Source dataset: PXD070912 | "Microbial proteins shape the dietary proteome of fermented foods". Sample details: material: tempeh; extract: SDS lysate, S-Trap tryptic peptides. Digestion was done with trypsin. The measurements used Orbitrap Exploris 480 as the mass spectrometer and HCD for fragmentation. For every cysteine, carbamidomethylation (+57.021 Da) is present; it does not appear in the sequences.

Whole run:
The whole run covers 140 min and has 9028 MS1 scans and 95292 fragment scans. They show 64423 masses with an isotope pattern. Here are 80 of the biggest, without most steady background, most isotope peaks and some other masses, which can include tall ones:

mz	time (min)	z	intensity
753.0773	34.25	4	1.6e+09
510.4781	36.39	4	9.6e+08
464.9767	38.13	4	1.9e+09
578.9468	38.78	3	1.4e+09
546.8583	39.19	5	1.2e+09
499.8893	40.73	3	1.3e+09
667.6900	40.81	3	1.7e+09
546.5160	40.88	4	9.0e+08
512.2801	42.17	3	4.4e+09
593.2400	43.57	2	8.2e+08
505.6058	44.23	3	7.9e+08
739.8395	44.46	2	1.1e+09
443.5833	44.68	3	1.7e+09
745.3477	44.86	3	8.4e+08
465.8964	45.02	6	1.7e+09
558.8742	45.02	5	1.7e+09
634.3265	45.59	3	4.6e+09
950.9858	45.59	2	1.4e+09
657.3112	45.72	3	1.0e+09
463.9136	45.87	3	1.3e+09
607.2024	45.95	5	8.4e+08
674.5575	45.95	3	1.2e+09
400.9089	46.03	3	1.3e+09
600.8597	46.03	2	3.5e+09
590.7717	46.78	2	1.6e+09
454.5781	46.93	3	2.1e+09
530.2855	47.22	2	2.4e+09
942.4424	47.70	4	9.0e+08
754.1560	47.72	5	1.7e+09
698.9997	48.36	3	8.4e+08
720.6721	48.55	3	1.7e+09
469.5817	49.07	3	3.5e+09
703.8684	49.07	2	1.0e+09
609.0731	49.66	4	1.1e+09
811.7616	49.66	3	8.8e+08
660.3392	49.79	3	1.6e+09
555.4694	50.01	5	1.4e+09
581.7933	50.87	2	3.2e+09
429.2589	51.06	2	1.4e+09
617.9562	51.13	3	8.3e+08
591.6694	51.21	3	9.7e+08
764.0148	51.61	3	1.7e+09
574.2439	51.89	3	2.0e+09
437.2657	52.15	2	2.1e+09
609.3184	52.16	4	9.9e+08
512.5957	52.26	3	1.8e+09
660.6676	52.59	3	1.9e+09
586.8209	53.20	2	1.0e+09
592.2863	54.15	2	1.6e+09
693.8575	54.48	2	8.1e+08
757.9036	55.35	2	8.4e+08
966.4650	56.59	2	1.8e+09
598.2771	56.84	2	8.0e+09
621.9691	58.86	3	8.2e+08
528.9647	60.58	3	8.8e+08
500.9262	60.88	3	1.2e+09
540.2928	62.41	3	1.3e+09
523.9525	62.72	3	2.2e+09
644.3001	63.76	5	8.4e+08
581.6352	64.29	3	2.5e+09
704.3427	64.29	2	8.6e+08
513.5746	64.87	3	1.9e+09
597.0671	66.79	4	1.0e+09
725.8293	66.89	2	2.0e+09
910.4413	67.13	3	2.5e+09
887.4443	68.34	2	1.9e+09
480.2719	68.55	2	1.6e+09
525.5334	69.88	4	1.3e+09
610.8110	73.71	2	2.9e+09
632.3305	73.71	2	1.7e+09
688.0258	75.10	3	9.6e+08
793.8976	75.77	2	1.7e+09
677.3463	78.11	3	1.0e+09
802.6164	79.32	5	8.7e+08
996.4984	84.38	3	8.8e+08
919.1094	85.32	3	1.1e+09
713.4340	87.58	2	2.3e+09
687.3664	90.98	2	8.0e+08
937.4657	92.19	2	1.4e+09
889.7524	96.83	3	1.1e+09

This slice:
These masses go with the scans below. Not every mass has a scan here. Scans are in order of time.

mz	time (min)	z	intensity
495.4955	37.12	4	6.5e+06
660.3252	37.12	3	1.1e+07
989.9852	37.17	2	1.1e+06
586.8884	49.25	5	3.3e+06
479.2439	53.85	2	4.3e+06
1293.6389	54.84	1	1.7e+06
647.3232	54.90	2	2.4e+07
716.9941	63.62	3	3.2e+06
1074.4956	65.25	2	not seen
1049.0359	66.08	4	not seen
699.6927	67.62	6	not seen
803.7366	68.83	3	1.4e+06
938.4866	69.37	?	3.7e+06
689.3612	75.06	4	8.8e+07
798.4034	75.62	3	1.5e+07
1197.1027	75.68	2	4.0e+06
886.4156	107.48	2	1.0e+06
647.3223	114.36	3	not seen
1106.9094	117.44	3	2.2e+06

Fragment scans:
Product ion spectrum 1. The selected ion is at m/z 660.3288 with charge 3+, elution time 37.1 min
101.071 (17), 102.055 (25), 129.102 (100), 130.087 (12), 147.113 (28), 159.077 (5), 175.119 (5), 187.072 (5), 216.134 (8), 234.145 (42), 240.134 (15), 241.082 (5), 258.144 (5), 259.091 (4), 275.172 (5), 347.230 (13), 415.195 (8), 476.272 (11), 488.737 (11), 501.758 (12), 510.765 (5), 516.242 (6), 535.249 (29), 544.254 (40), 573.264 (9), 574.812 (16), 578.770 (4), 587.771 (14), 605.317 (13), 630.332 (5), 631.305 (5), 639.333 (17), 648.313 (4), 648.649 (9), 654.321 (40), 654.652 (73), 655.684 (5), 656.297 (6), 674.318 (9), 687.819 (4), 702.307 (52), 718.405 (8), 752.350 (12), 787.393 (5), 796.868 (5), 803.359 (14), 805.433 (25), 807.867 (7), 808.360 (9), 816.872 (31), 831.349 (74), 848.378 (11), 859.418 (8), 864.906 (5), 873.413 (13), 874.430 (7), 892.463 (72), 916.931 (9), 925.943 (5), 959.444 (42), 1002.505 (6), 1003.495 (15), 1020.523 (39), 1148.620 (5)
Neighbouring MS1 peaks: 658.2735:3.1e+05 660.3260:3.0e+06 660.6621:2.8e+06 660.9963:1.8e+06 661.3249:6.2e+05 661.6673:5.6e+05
What each peak is: 147.113 -> y1+ +K, 234.145 -> y2+ +S, 347.230 -> y3+ +I, 476.272 -> y4+ +E, 605.317 -> y5+ +E, 718.405 -> y6+ +L, 805.433 -> y7+ +S, 892.463 -> y8+ +S, 1020.523 -> y9+ +Q, 510.765 -> y9++, 1148.620 -> y10+ +K, 574.812 -> y10++, 639.333 -> y11++ +E, 415.195 -> b3+ +REE, 516.242 -> b4+ +T, 573.264 -> b5+ +G, 702.307 -> b6+ +E, 831.349 -> b7+ +E, 959.444 -> b8+ +K, 544.254 -> b9++ +Q, 587.771 -> b10++ +S, 752.350 -> b13++ +SLE, 816.872 -> b14++ +E, 873.413 -> b15++ +I, 916.931 -> b16++ +S, 129.102 -> y1-H2O+, 130.087 -> y1-NH3+, 216.134 -> y2-H2O+, 1002.505 -> y9-H2O+, 1003.495 -> y9-NH3+, 501.758 -> y9-H2O++, 630.332 -> y11-H2O++, 535.249 -> b9-H2O++, 578.770 -> b10-H2O++, 807.867 -> b14-H2O++, 808.360 -> b14-NH3++, 864.906 -> b15-NH3++, 803.359 -> a7+, 654.321 -> prec-H2O+++, 654.652 -> prec-NH3+++, 159.077 -> int TG, 187.072 -> int GE, 240.134 -> int EK-H2O, 241.082 -> int EE-H2O, 258.144 -> int EK, 259.091 -> int EE, 101.071 -> immonium Q, 102.055 -> immonium E
Plausible peptides:
1) REETGEEKQSSLEEISK (confident)

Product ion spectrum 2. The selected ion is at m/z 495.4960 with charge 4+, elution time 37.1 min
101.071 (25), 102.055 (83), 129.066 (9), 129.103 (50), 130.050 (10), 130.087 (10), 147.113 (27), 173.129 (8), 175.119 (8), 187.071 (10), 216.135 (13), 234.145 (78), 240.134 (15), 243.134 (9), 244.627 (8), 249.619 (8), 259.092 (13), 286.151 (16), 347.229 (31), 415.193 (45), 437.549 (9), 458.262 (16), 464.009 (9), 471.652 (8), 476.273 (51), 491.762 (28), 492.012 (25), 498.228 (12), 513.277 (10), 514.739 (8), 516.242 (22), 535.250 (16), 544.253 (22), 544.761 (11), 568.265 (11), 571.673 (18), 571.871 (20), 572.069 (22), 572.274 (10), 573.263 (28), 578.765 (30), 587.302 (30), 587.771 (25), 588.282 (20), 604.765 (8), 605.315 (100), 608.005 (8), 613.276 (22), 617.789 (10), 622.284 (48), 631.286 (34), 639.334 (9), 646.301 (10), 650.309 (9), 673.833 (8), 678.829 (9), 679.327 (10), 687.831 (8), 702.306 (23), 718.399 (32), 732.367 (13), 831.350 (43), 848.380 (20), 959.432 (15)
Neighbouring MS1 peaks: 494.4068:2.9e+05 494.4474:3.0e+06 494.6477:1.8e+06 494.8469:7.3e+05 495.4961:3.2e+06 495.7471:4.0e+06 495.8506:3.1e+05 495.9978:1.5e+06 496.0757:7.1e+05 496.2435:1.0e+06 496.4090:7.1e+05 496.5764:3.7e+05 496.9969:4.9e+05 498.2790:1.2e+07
Same neutral mass as scan 1, in a different charge state and at about the same time. Shared peaks include that scan's b10++, y1+, y2+, y3+, y4+, y5+, y6+ and y11++.
What each peak is: 147.113 -> y1+ +K, 234.145 -> y2+ +S, 347.229 -> y3+ +I, 476.273 -> y4+ +E, 605.315 -> y5+ +E, 718.399 -> y6+ +L, 639.334 -> y11++, 732.367 -> y13++ +GE, 286.151 -> b2+ +RE, 415.193 -> b3+ +E, 516.242 -> b4+ +T, 573.263 -> b5+ +G, 702.306 -> b6+ +E, 831.350 -> b7+ +E, 544.253 -> b9++ +KQ, 587.771 -> b10++ +S, 631.286 -> b11++ +S, 687.831 -> b12++ +L, 129.103 -> y1-H2O+, 130.087 -> y1-NH3+, 216.135 -> y2-H2O+, 458.262 -> y4-H2O+, 587.302 -> y5-H2O+, 498.228 -> b4-H2O+, 249.619 -> b4-H2O++, 535.250 -> b9-H2O++, 578.765 -> b10-H2O++, 622.284 -> b11-H2O++, 678.829 -> b12-H2O++, 187.071 -> int GE, 243.134 -> int LE, 259.092 -> int EE, 101.071 -> immonium Q, 102.055 -> immonium E, 679.327 -> b12-H2O++ M+1
Plausible peptides:
1) REETGEEKQSSLEEISK (confident)

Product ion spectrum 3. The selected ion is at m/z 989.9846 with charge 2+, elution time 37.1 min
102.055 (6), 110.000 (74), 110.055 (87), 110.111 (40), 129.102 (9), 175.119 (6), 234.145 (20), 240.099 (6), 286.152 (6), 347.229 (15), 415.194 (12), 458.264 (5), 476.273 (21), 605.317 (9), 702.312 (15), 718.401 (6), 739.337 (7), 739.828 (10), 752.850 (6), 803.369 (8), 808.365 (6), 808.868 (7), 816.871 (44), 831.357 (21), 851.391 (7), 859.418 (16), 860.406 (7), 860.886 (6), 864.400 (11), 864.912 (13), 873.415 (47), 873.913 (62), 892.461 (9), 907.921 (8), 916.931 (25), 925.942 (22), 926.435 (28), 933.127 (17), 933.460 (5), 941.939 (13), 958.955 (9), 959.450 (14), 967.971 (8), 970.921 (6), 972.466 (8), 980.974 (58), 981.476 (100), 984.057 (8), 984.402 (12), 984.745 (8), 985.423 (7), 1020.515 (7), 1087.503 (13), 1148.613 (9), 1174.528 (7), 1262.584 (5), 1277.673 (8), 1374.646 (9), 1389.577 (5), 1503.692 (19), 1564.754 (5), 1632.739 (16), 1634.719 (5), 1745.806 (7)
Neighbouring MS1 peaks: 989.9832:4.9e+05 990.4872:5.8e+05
Same neutral mass as scan 2, at another charge and at about the same time. Shared peaks include scan 2's b3+, b6+, b7+, y2+, y3+, y4+, y5+ and y6+.
What each peak is: 234.145 -> y2+ +SK, 347.229 -> y3+ +I, 476.273 -> y4+ +E, 605.317 -> y5+ +E, 718.401 -> y6+ +L, 892.461 -> y8+ +SS, 1020.515 -> y9+ +Q, 1148.613 -> y10+ +K, 1277.673 -> y11+ +E, 1564.754 -> y14+ +TGE, 286.152 -> b2+ +RE, 415.194 -> b3+ +E, 702.312 -> b6+ +TGE, 831.357 -> b7+ +E, 959.450 -> b8+ +K, 1087.503 -> b9+ +Q, 1174.528 -> b10+ +S, 1374.646 -> b12+ +SL, 1503.692 -> b13+ +E, 1632.739 -> b14+ +E, 816.871 -> b14++, 1745.806 -> b15+ +I, 873.415 -> b15++, 916.931 -> b16++ +S, 129.102 -> y1-H2O+, 458.264 -> y4-H2O+, 808.365 -> b14-NH3++, 864.400 -> b15-H2O++, 864.912 -> b15-NH3++, 907.921 -> b16-H2O++, 980.974 -> prec-H2O++, 981.476 -> prec-NH3++, 102.055 -> immonium E, 808.868 -> b14-NH3++ M+1, 873.913 -> b15++ M+1
Plausible peptides:
1) REETGEEKQSSLEEISK (confident)

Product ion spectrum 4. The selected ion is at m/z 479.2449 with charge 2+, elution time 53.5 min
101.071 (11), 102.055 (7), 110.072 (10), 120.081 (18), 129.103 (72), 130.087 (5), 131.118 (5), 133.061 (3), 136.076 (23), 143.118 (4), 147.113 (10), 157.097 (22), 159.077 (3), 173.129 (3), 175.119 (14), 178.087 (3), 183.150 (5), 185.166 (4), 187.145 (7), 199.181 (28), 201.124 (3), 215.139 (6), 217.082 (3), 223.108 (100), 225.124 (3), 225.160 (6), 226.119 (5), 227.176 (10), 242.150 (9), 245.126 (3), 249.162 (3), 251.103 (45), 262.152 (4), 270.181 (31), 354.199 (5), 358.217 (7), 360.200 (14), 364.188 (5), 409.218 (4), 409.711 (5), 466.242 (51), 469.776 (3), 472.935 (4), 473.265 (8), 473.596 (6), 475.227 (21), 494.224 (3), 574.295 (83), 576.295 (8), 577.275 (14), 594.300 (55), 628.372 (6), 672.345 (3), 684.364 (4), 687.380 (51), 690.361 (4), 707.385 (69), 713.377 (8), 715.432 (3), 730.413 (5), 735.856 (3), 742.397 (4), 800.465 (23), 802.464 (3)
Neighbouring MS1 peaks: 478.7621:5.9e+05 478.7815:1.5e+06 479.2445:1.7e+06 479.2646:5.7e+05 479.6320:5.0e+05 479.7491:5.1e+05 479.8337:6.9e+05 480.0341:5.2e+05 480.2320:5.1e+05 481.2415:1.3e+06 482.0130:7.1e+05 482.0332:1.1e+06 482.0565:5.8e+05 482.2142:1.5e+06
What each peak is: 175.119 -> y1+ +R, 262.152 -> y2+ +S, 409.218 -> y3+ +F, 466.242 -> y4+ +G, 594.300 -> y5+ +Q, 707.385 -> y6+ +L, 354.199 -> y6++, 251.103 -> b2+ +SY, 364.188 -> b3+ +L, 245.126 -> y2-NH3+, 576.295 -> y5-H2O+, 577.275 -> y5-NH3+, 690.361 -> y6-NH3+, 223.108 -> a2+, 242.150 -> int LQ, 101.071 -> immonium Q, 120.081 -> immonium F, 136.076 -> immonium Y
Plausible peptides:
1) SYLQGFSR (confident)

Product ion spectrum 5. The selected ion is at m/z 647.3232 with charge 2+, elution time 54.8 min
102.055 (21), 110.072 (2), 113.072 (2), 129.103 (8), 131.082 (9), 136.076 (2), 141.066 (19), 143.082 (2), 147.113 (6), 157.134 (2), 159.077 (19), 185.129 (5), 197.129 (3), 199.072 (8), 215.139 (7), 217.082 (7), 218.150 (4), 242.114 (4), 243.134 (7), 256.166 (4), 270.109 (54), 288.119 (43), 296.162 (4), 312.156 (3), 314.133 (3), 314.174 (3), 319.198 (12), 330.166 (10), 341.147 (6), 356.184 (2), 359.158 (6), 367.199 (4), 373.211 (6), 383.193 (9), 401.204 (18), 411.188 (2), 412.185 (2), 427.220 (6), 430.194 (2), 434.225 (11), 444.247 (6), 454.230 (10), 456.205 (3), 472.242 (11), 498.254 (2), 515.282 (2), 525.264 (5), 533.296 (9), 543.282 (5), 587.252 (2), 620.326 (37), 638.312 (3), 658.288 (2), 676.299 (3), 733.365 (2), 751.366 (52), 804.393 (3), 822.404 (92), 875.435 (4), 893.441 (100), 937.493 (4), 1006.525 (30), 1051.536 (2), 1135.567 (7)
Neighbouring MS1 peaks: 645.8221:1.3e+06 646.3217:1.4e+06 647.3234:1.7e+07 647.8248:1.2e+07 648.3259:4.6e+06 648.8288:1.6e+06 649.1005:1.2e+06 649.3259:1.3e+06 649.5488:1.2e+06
What each peak is: 147.113 -> y1+ +K, 218.150 -> y2+ +A, 319.198 -> y3+ +T, 434.225 -> y4+ +D, 533.296 -> y5+ +V, 620.326 -> y6+ +S, 751.366 -> y7+ +M, 822.404 -> y8+ +A, 893.441 -> y9+ +A, 1006.525 -> y10+ +L, 1135.567 -> y11+ +E, 159.077 -> b2+ +AS, 288.119 -> b3+ +E, 401.204 -> b4+ +L, 472.242 -> b5+ +A, 543.282 -> b6+ +A, 129.103 -> y1-H2O+, 515.282 -> y5-H2O+, 804.393 -> y8-H2O+, 875.435 -> y9-H2O+, 141.066 -> b2-H2O+, 270.109 -> b3-H2O+, 383.193 -> b4-H2O+, 454.230 -> b5-H2O+, 525.264 -> b6-H2O+, 131.082 -> a2+, 373.211 -> a4+, 444.247 -> a5+, 638.312 -> prec-H2O++, 143.082 -> int AA, 157.134 -> int LA-CO, 185.129 -> int LA, 199.072 -> int SE-H2O, 215.139 -> int EL-CO, 217.082 -> int SE, 243.134 -> int EL, 256.166 -> int LAA, 296.162 -> int ELA-H2O, 312.156 -> int SEL-H2O, 314.174 -> int ELA, 330.166 -> int SEL, 102.055 -> immonium E
Plausible peptides:
1) ASELAAMSVDTAK (confident)

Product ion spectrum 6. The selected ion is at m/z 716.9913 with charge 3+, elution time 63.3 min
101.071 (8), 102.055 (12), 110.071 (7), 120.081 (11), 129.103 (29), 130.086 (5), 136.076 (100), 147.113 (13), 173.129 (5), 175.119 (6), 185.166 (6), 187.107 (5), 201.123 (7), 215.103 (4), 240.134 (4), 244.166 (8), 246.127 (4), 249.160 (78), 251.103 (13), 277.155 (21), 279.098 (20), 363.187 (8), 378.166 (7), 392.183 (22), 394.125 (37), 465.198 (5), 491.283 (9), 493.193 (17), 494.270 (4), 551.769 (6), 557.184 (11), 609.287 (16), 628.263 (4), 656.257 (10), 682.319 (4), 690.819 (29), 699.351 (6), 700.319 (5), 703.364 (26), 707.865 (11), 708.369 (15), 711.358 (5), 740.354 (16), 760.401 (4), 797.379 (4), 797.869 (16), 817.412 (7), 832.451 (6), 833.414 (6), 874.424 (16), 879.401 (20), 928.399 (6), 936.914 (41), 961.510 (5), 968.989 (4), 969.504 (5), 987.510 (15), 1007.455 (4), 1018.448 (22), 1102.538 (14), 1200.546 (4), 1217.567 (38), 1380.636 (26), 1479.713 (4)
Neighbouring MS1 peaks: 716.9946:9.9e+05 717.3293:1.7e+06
What each peak is: 147.113 -> y1+ +K, 363.187 -> y3+ +SE, 491.283 -> y4+ +K, 703.364 -> y6+ +PD, 817.412 -> y7+ +N, 874.424 -> y8+ +G, 987.510 -> y9+ +L, 1102.538 -> y10+ +D, 551.769 -> y10++, 1217.567 -> y11+ +N[Deamidated], 609.287 -> y11++, 1380.636 -> y12+ +Y, 690.819 -> y12++, 1479.713 -> y13+ +V, 740.354 -> y13++, 797.869 -> y14++ +D, 879.401 -> y15++ +Y, 936.914 -> y16++ +D, 1018.448 -> y17++ +Y, 277.155 -> b2+ +IY, 392.183 -> b3+ +D, 129.103 -> y1-H2O+, 130.086 -> y1-NH3+, 969.504 -> y9-H2O+, 1200.546 -> y11-NH3+, 928.399 -> b16-H2O++, 249.160 -> a2+, 187.107 -> int DV-CO, 215.103 -> int DV, 251.103 -> int YD-CO, 279.098 -> int YD, 378.166 -> int YDV, 394.125 -> int DYD, 493.193 -> int DYDV, 102.055 -> immonium E, 136.076 -> immonium Y
Plausible peptides:
1) IYDYDVYN[Deamidated]DLGNPDKSEK (confident)

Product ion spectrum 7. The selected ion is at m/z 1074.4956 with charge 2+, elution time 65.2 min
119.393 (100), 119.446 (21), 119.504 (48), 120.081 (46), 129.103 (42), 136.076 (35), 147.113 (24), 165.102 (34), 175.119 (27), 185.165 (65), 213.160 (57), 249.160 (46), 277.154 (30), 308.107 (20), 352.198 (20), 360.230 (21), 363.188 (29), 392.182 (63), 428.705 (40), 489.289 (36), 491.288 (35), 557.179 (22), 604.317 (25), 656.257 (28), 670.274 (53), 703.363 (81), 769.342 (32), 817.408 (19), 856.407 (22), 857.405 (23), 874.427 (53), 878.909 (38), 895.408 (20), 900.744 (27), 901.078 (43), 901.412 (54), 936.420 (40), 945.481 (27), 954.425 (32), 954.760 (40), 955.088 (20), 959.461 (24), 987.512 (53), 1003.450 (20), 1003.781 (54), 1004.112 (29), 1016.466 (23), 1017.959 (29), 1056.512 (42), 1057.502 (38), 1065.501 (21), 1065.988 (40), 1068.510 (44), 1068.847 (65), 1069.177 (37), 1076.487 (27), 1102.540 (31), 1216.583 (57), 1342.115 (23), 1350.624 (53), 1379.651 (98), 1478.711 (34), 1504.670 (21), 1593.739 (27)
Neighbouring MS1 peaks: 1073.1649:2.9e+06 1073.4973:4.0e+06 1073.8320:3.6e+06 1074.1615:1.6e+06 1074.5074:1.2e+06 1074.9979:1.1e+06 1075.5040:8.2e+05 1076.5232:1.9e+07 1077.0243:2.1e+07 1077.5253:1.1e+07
Compared with scan 6, the neutral mass is about 0.98 Da lighter. The peaks in common include scan 6's y1+, y3+, y4+, y6+, y7+, y8+, y9+ and y10+. Moved by the same mass, divided by the ion's charge: scan 6's y11+ to 1216.583, y12+ to 1379.651, y13+ to 1478.711, y15++ to 878.909, y16++ to 936.420.
What each peak is: 147.113 -> y1+ +K, 363.188 -> y3+ +SE, 491.288 -> y4+ +K, 703.363 -> y6+ +PD, 817.408 -> y7+ +N, 874.427 -> y8+ +G, 987.512 -> y9+ +L, 1102.540 -> y10+ +D, 1216.583 -> y11+ +N, 1379.651 -> y12+ +Y, 1478.711 -> y13+ +V, 1593.739 -> y14+ +D, 878.909 -> y15++ +Y, 936.420 -> y16++ +D, 1017.959 -> y17++ +Y, 277.154 -> b2+ +IY, 392.182 -> b3+ +D, 670.274 -> b5+ +YD, 769.342 -> b6+ +V, 129.103 -> y1-H2O+, 857.405 -> y8-NH3+, 249.160 -> a2+, 1065.988 -> prec-NH3++, 136.076 -> immonium Y
Plausible peptides:
1) IYDYDVYNDLGNPDKSEK (confident)
Looks chimeric with: LVFCPQQAEDDKCGDIGISIDHDDGTRR, charge 3, m/z 1073.16; its peaks: 175.119 -> y1+, 213.160 -> b2+, 360.230 -> b3+, 489.289 -> y4+, 604.317 -> y5+, 856.407 -> y7+

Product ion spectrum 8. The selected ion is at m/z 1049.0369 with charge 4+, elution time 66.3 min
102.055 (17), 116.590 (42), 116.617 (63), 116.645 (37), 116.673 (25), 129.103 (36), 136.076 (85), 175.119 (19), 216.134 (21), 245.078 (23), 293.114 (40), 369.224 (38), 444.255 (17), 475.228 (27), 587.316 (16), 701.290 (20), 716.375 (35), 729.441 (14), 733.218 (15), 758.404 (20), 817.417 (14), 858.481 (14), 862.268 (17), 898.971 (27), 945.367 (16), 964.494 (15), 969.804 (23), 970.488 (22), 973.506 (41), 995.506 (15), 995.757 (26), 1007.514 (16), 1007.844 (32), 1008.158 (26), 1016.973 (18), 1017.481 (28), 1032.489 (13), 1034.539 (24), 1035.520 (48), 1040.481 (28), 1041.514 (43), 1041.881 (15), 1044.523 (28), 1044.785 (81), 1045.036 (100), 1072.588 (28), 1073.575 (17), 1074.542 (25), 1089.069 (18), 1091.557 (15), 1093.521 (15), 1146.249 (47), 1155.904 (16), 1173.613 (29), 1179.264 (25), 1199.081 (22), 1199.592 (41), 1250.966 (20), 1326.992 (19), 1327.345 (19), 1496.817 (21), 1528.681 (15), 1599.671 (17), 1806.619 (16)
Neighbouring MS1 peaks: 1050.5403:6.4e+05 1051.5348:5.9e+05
What each peak is: 175.119 -> y1+ +R, 729.441 -> y6+, 858.481 -> y7+ +E, 973.506 -> y8+ +D, 1072.588 -> y9+ +V, 1173.613 -> y10+ +T, 587.316 -> y10++, 898.971 -> y16++, 1091.557 -> y29+++, 216.134 -> b2+ +SK, 758.404 -> b7+, 1093.521 -> b10+ +YGD, 1199.081 -> b21++, 969.804 -> b26+++, 1007.514 -> b27+++ +L, 1179.264 -> b32+++, 1528.681 -> b14-H2O+, 1044.523 -> prec-H2O++++, 1044.785 -> prec-NH3++++, 102.055 -> immonium E, 136.076 -> immonium Y, 1007.844 -> b27+++ M+1, 1045.036 -> prec-NH3++++ M+1, 1199.592 -> b21++ M+1
Plausible peptides:
1) SKLDSQVYGDHTSQITKEHLEPNLEGLTVDEAIQNKR (fairly confident)

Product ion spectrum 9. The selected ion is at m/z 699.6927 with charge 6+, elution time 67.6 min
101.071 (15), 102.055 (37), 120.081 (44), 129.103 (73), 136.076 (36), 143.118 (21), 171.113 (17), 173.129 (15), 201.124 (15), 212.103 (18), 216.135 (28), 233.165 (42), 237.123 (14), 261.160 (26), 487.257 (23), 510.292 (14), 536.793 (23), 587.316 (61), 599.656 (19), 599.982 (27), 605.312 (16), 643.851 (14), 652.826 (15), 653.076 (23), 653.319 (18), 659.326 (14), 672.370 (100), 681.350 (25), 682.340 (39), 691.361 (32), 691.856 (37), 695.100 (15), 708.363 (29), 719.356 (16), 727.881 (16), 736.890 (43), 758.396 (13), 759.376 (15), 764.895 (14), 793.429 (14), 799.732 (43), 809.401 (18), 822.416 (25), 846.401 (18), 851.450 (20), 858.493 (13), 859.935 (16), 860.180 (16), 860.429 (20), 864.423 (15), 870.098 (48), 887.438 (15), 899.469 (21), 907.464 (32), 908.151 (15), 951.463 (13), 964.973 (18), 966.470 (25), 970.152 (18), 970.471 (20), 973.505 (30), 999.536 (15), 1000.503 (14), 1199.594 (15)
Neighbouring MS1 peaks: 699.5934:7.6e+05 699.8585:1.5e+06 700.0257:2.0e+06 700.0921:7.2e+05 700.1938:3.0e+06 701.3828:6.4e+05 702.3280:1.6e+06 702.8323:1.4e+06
Same neutral mass as scan 8, in a different charge state. Shared peaks include that scan's b2+, b7+, y7+, y8+ and y10++.
What each peak is: 858.493 -> y7+, 973.505 -> y8+ +D, 487.257 -> y8++, 536.793 -> y9++ +V, 587.316 -> y10++ +T, 643.851 -> y11++ +L, 672.370 -> y12++ +G, 736.890 -> y13++ +E, 793.429 -> y14++ +L, 599.656 -> y16+++ +PN, 216.135 -> b2+ +SK, 659.326 -> b6+, 758.396 -> b7+ +V, 799.732 -> b21+++, 870.098 -> b23+++ +PN, 727.881 -> y13-H2O++, 1000.503 -> b18-H2O++, 101.071 -> immonium Q, 102.055 -> immonium E, 136.076 -> immonium Y
Plausible peptides:
1) SKLDSQVYGDHTSQITKEHLEPNLEGLTVDEAIQNKR (fairly confident)

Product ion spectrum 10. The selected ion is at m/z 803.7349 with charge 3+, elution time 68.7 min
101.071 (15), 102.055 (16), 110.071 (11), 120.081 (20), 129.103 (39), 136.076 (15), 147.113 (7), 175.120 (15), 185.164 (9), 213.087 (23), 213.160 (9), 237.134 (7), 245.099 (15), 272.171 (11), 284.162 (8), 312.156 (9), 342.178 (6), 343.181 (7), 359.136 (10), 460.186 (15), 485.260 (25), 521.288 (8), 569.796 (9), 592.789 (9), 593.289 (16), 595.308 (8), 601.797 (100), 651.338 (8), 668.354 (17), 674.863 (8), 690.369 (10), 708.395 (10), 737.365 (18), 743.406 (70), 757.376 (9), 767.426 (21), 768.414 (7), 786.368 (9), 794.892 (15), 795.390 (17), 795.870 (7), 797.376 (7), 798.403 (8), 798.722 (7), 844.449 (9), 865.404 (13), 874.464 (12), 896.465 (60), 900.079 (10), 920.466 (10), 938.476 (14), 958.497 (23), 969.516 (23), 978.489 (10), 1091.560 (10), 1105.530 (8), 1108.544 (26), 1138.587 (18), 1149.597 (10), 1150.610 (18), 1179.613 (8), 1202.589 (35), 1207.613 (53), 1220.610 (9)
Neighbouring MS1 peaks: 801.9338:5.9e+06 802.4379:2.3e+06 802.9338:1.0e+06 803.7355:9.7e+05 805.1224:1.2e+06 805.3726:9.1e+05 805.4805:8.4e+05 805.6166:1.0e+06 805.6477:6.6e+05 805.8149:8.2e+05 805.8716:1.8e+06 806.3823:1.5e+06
What each peak is: 175.120 -> y1+ +R, 743.406 -> y7+, 844.449 -> y8+ +T, 958.497 -> y9+ +N, 1105.530 -> y10+ +M[Oxidation], 1202.589 -> y11+ +P, 601.797 -> y11++, 651.338 -> y12++ +V, 757.376 -> y14++ +PD, 237.134 -> b2+ +HV, 521.288 -> b5+ +VGQ, 668.354 -> b6+ +F, 767.426 -> b7+ +V, 896.465 -> b8+ +E, 1108.544 -> b10+ +PD, 1207.613 -> b11+ +V, 1138.587 -> y11-CH4SO+, 569.796 -> y11-CH4SO++, 592.789 -> y11-H2O++, 593.289 -> y11-NH3++, 595.308 -> b11-H2O++, 1179.613 -> a11+, 213.087 -> int PD, 312.156 -> int PDV, 359.136 -> int PM[Oxidation]N, 460.186 -> int PM[Oxidation]NT, 101.071 -> immonium Q, 102.055 -> immonium E, 110.071 -> immonium H, 120.081 -> immonium F
Plausible peptides:
1) HVVGQFVEPDVPM[Oxidation]NTPGTALER (confident)

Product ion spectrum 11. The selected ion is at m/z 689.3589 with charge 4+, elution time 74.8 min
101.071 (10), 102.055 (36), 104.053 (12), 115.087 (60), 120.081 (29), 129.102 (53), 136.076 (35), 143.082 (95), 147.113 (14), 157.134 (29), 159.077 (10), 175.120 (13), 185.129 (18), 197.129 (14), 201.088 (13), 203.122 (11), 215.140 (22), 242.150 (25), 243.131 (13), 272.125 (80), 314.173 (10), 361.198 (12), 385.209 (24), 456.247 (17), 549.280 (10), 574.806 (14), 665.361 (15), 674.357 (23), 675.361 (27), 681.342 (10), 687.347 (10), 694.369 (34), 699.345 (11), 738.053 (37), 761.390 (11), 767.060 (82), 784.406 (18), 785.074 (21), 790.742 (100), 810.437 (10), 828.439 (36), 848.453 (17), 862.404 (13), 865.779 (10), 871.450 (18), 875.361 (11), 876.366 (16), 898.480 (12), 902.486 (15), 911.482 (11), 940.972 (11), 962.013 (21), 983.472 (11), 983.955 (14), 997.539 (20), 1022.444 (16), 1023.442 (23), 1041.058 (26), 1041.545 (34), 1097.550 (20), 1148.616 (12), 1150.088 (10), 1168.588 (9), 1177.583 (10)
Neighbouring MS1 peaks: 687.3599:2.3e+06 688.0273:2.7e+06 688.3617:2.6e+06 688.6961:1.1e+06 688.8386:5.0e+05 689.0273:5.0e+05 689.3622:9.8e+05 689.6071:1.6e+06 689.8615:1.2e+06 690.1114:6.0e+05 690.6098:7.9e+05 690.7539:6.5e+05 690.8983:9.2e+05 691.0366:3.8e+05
What each peak is: 147.113 -> y1+ +K, 810.437 -> y7+, 911.482 -> y8+ +T, 1097.550 -> y10+ +GE, 549.280 -> y10++, 1168.588 -> y11+ +A, 699.345 -> y14++ +AAS, 784.406 -> y16++ +GL, 848.453 -> y17++ +K, 962.013 -> y20++ +GAV, 997.539 -> y21++ +A, 665.361 -> y21+++, 1041.058 -> y22++ +S, 694.369 -> y22+++, 738.053 -> y23+++ +M, 1150.088 -> y24++ +S, 767.060 -> y24+++, 790.742 -> y25+++ +A, 828.439 -> y26+++ +L, 871.450 -> y27+++ +E, 143.082 -> b2+ +AA, 272.125 -> b3+ +E, 385.209 -> b4+ +L, 456.247 -> b5+ +A, 129.102 -> y1-H2O+, 361.198 -> y6-H2O++, 115.087 -> a2+, 157.134 -> int LA-CO, 159.077 -> int AS, 185.129 -> int LA, 201.088 -> int AE, 242.150 -> int GLA, 314.173 -> int AEL, 102.055 -> immonium E, 104.053 -> immonium M, 136.076 -> immonium Y
Plausible peptides:
1) AAELASMSAGAVKGLAASAGETAKEYTAK (confident)

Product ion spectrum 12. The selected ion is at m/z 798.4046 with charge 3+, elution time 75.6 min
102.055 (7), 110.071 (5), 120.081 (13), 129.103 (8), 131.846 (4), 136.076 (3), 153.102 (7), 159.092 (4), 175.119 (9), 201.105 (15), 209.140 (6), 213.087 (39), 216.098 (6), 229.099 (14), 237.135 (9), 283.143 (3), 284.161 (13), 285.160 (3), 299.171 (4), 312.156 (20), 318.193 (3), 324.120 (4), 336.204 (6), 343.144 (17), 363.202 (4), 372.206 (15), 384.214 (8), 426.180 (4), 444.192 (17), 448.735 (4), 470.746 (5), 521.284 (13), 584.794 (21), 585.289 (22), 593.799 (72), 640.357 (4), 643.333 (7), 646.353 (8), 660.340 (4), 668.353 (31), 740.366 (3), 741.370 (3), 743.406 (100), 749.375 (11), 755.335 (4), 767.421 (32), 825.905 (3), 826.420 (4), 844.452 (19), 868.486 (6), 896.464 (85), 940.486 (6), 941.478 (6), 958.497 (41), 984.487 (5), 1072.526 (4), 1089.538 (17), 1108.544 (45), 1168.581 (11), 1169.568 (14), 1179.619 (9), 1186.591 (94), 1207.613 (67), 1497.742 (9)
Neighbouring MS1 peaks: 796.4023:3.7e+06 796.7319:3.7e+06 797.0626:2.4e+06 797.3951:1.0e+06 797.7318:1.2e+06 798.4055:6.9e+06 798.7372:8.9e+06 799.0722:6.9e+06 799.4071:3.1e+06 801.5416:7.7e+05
Against scan 10, the neutral mass is about 15.99 Da lighter. Shared peaks include scan 10's b7+, b8+, b10+, b11+, y1+, y7+, y8+ and y9+. Shifted by that mass, divided by the ion's charge: scan 10's y10+ to 1089.538, y11+ to 1186.591, y11++ to 593.799, y12++ to 643.333, y14++ to 749.375.
What each peak is: 175.119 -> y1+ +R, 646.353 -> y6+, 743.406 -> y7+ +P, 372.206 -> y7++, 844.452 -> y8+ +T, 958.497 -> y9+ +N, 1089.538 -> y10+ +M, 1186.591 -> y11+ +P, 593.799 -> y11++, 643.333 -> y12++ +V, 1497.742 -> y14+ +PD, 749.375 -> y14++, 237.135 -> b2+ +HV, 336.204 -> b3+ +V, 521.284 -> b5+ +GQ, 668.353 -> b6+ +F, 767.421 -> b7+ +V, 384.214 -> b7++, 896.464 -> b8+ +E, 448.735 -> b8++, 1108.544 -> b10+ +PD, 1207.613 -> b11+ +V, 825.905 -> b15++, 363.202 -> y7-H2O++, 940.486 -> y9-H2O+, 941.478 -> y9-NH3+, 470.746 -> y9-H2O++, 1168.581 -> y11-H2O+, 1169.568 -> y11-NH3+, 584.794 -> y11-H2O++, 585.289 -> y11-NH3++, 740.366 -> y14-H2O++, 318.193 -> b3-H2O+, 209.140 -> a2+, 640.357 -> a6+, 1179.619 -> a11+, 201.105 -> int PM-CO, 213.087 -> int PD, 216.098 -> int NT, 229.099 -> int PM, 312.156 -> int PDV, 343.144 -> int PMN, 444.192 -> int PMNT, 102.055 -> immonium E, 110.071 -> immonium H, 120.081 -> immonium F
Plausible peptides:
1) HVVGQFVEPDVPMNTPGTALER (confident)

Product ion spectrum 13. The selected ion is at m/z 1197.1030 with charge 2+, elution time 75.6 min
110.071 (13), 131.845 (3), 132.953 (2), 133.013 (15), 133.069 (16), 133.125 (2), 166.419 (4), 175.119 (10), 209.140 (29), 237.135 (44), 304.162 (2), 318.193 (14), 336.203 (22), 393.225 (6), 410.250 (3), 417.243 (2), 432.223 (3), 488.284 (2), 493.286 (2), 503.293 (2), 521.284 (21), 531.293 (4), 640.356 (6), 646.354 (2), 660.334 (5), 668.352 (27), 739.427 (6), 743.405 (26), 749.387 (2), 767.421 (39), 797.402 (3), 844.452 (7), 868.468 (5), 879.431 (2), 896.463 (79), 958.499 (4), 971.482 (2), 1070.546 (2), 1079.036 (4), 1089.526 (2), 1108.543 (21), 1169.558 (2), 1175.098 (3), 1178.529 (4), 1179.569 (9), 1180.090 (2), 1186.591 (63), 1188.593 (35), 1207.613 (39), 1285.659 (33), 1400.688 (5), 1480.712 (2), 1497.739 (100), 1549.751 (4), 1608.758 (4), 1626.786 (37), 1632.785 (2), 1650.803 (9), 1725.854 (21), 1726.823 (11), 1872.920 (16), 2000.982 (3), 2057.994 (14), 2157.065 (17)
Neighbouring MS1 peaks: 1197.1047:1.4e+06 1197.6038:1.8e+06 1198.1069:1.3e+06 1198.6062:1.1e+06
Same neutral mass as scan 12, at another charge and at about the same time. Shared peaks include scan 12's b11+, y1+, y6+, y7+, y8+, y9+, y11+ and y14+.
What each peak is: 175.119 -> y1+ +R, 304.162 -> y2+ +E, 417.243 -> y3+ +L, 488.284 -> y4+ +A, 646.354 -> y6+ +GT, 743.405 -> y7+ +P, 844.452 -> y8+ +T, 958.499 -> y9+ +N, 1186.591 -> y11+ +PM, 1285.659 -> y12+ +V, 1400.688 -> y13+ +D, 1497.739 -> y14+ +P, 1626.786 -> y15+ +E, 1725.854 -> y16+ +V, 1872.920 -> y17+ +F, 2000.982 -> y18+ +Q, 2057.994 -> y19+ +G, 2157.065 -> y20+ +V, 1079.036 -> y20++, 237.135 -> b2+ +HV, 336.203 -> b3+ +V, 393.225 -> b4+ +G, 521.284 -> b5+ +Q, 668.352 -> b6+ +F, 767.421 -> b7+ +V, 896.463 -> b8+ +E, 1108.543 -> b10+ +PD, 1207.613 -> b11+ +V, 1549.751 -> b14+ +PMN, 1650.803 -> b15+ +T, 1169.558 -> y11-NH3+, 1480.712 -> y14-NH3+, 1608.758 -> y15-H2O+, 318.193 -> b3-H2O+, 879.431 -> b8-NH3+, 1632.785 -> b15-H2O+, 209.140 -> a2+, 493.286 -> a5+, 640.356 -> a6+, 739.427 -> a7+, 868.468 -> a8+, 1188.593 -> prec-NH3++, 432.223 -> int VGQF, 110.071 -> immonium H
Plausible peptides:
1) HVVGQFVEPDVPMNTPGTALER (confident)

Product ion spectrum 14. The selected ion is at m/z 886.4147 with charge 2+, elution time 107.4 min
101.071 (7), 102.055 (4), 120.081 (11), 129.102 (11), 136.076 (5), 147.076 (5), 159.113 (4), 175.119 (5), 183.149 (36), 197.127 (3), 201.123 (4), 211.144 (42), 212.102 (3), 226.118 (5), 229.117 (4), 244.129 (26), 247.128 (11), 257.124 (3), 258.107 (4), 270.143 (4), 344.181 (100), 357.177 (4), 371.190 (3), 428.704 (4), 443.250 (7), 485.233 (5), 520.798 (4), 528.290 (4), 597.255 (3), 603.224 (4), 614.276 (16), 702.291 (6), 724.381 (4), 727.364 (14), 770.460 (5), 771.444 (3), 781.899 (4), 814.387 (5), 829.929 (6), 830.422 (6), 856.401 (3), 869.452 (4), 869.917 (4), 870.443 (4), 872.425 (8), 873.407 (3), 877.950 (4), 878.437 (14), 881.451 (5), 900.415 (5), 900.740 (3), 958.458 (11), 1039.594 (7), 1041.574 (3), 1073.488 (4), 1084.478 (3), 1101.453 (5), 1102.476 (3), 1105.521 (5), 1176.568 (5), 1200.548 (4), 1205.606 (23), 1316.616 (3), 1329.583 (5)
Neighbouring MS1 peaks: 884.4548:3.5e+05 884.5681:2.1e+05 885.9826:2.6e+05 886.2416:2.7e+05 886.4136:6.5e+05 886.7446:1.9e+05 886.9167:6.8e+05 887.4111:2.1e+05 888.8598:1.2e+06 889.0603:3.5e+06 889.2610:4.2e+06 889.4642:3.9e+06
What each peak is: 247.128 -> y2+ +LD, 344.181 -> y3+ +P, 443.250 -> y4+ +V, 229.117 -> b2+ +DL, 357.177 -> b3+ +Q, 485.233 -> b4+ +Q, 614.276 -> b5+ +E, 727.364 -> b6+ +I, 814.387 -> b7+ +S, 1101.453 -> b10+ +DGD, 1200.548 -> b11+ +V, 1329.583 -> b12+ +E, 597.255 -> b5-NH3+, 201.123 -> a2+, 371.190 -> int QEI, 101.071 -> immonium Q, 102.055 -> immonium E
Plausible peptides:
1) DLQQEISDGDVEVPLD (confident)

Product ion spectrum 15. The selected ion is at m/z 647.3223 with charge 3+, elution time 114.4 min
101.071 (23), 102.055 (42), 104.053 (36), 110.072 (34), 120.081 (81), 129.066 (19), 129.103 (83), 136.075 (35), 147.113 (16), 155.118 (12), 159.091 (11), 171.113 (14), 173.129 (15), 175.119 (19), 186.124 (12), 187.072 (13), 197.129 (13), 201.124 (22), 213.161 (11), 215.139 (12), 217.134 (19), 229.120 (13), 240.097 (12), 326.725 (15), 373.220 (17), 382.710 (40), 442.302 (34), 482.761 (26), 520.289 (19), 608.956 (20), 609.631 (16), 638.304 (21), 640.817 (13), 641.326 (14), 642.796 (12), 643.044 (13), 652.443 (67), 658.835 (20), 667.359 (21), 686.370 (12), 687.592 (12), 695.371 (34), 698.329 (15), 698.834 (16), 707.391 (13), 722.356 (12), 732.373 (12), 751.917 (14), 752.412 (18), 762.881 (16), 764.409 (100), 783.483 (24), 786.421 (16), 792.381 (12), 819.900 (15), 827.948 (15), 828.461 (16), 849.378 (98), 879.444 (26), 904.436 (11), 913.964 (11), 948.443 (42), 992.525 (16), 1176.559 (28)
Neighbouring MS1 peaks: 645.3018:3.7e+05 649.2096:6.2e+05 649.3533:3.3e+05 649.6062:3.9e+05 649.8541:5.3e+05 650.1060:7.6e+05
What each peak is: 175.119 -> y1+ +R, 373.220 -> y3+ +PT, 520.289 -> y4+ +F, 667.359 -> y5+ +F, 764.409 -> y6+ +P, 382.710 -> y6++, 879.444 -> y7+ +D, 992.525 -> y8+ +L, 849.378 -> b7+, 948.443 -> b8+ +V, 1176.559 -> b10+ +LD, 641.326 -> prec-H2O+++, 120.081 -> immonium F
Plausible peptides:
1) RDDIFSDVLDPFFPTR (confident)

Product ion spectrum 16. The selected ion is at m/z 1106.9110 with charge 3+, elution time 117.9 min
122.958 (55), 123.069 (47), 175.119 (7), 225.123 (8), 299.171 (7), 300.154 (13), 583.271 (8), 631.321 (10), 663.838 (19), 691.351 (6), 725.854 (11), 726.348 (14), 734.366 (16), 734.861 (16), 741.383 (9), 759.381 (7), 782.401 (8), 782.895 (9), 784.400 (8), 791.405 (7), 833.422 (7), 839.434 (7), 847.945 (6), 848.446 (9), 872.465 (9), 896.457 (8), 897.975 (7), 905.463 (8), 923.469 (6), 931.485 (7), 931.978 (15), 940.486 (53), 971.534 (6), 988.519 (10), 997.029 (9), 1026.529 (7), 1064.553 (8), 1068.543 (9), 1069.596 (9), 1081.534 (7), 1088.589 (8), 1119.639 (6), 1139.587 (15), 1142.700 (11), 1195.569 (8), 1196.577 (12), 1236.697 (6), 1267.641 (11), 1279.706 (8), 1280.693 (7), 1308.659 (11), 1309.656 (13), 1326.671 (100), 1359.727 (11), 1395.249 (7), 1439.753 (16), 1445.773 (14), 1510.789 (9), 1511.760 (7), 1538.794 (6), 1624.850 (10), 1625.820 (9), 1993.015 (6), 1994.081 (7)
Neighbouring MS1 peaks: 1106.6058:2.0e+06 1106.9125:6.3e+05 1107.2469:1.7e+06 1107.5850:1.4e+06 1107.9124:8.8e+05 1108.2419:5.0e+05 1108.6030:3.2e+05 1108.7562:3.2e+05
What each peak is: 631.321 -> y5+, 759.381 -> y6+ +Q, 872.465 -> y7+ +I, 971.534 -> y8+ +V, 1326.671 -> y11+ +PEE, 663.838 -> y11++, 1439.753 -> y12+ +L, 1510.789 -> y13+ +A, 1624.850 -> y14+ +N, 784.400 -> b7+, 1068.543 -> b10+ +GNL, 1139.587 -> b11+ +A, 1267.641 -> b13+ +GA, 691.351 -> b14++ +N, 734.861 -> b15++ +S, 791.405 -> b16++ +L, 847.945 -> b17++ +L, 940.486 -> b19++ +NA, 997.029 -> b20++ +L, 1308.659 -> y11-H2O+, 1309.656 -> y11-NH3+, 1359.727 -> y26-NH3++, 725.854 -> b15-H2O++, 726.348 -> b15-NH3++, 782.401 -> b16-H2O++, 782.895 -> b16-NH3++, 839.434 -> b17-NH3++, 896.457 -> b18-NH3++, 931.485 -> b19-H2O++, 931.978 -> b19-NH3++, 988.519 -> b20-NH3++, 299.171 -> int NLA, 848.446 -> b17++ M+1
Plausible peptides:
1) TNDRPSIGNLAGANSLLNALPEEVIQHTFNL (confident)

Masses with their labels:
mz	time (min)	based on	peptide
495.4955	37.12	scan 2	REETGEEKQSSLEEISK
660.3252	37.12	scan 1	REETGEEKQSSLEEISK
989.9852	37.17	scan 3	REETGEEKQSSLEEISK
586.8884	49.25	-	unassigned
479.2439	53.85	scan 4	SYLQGFSR
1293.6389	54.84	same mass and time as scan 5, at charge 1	ASELAAMSVDTAK
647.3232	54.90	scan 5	ASELAAMSVDTAK
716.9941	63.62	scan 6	IYDYDVYN[Deamidated]DLGNPDKSEK
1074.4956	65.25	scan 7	IYDYDVYNDLGNPDKSEK
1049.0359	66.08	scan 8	SKLDSQVYGDHTSQITKEHLEPNLEGLTVDEAIQNKR
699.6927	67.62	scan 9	SKLDSQVYGDHTSQITKEHLEPNLEGLTVDEAIQNKR
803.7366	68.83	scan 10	HVVGQFVEPDVPM[Oxidation]NTPGTALER
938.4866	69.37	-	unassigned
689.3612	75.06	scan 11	AAELASMSAGAVKGLAASAGETAKEYTAK
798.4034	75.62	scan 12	HVVGQFVEPDVPMNTPGTALER
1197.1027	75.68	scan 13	HVVGQFVEPDVPMNTPGTALER
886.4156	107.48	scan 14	DLQQEISDGDVEVPLD
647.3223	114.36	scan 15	RDDIFSDVLDPFFPTR
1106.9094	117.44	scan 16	TNDRPSIGNLAGANSLLNALPEEVIQHTFNL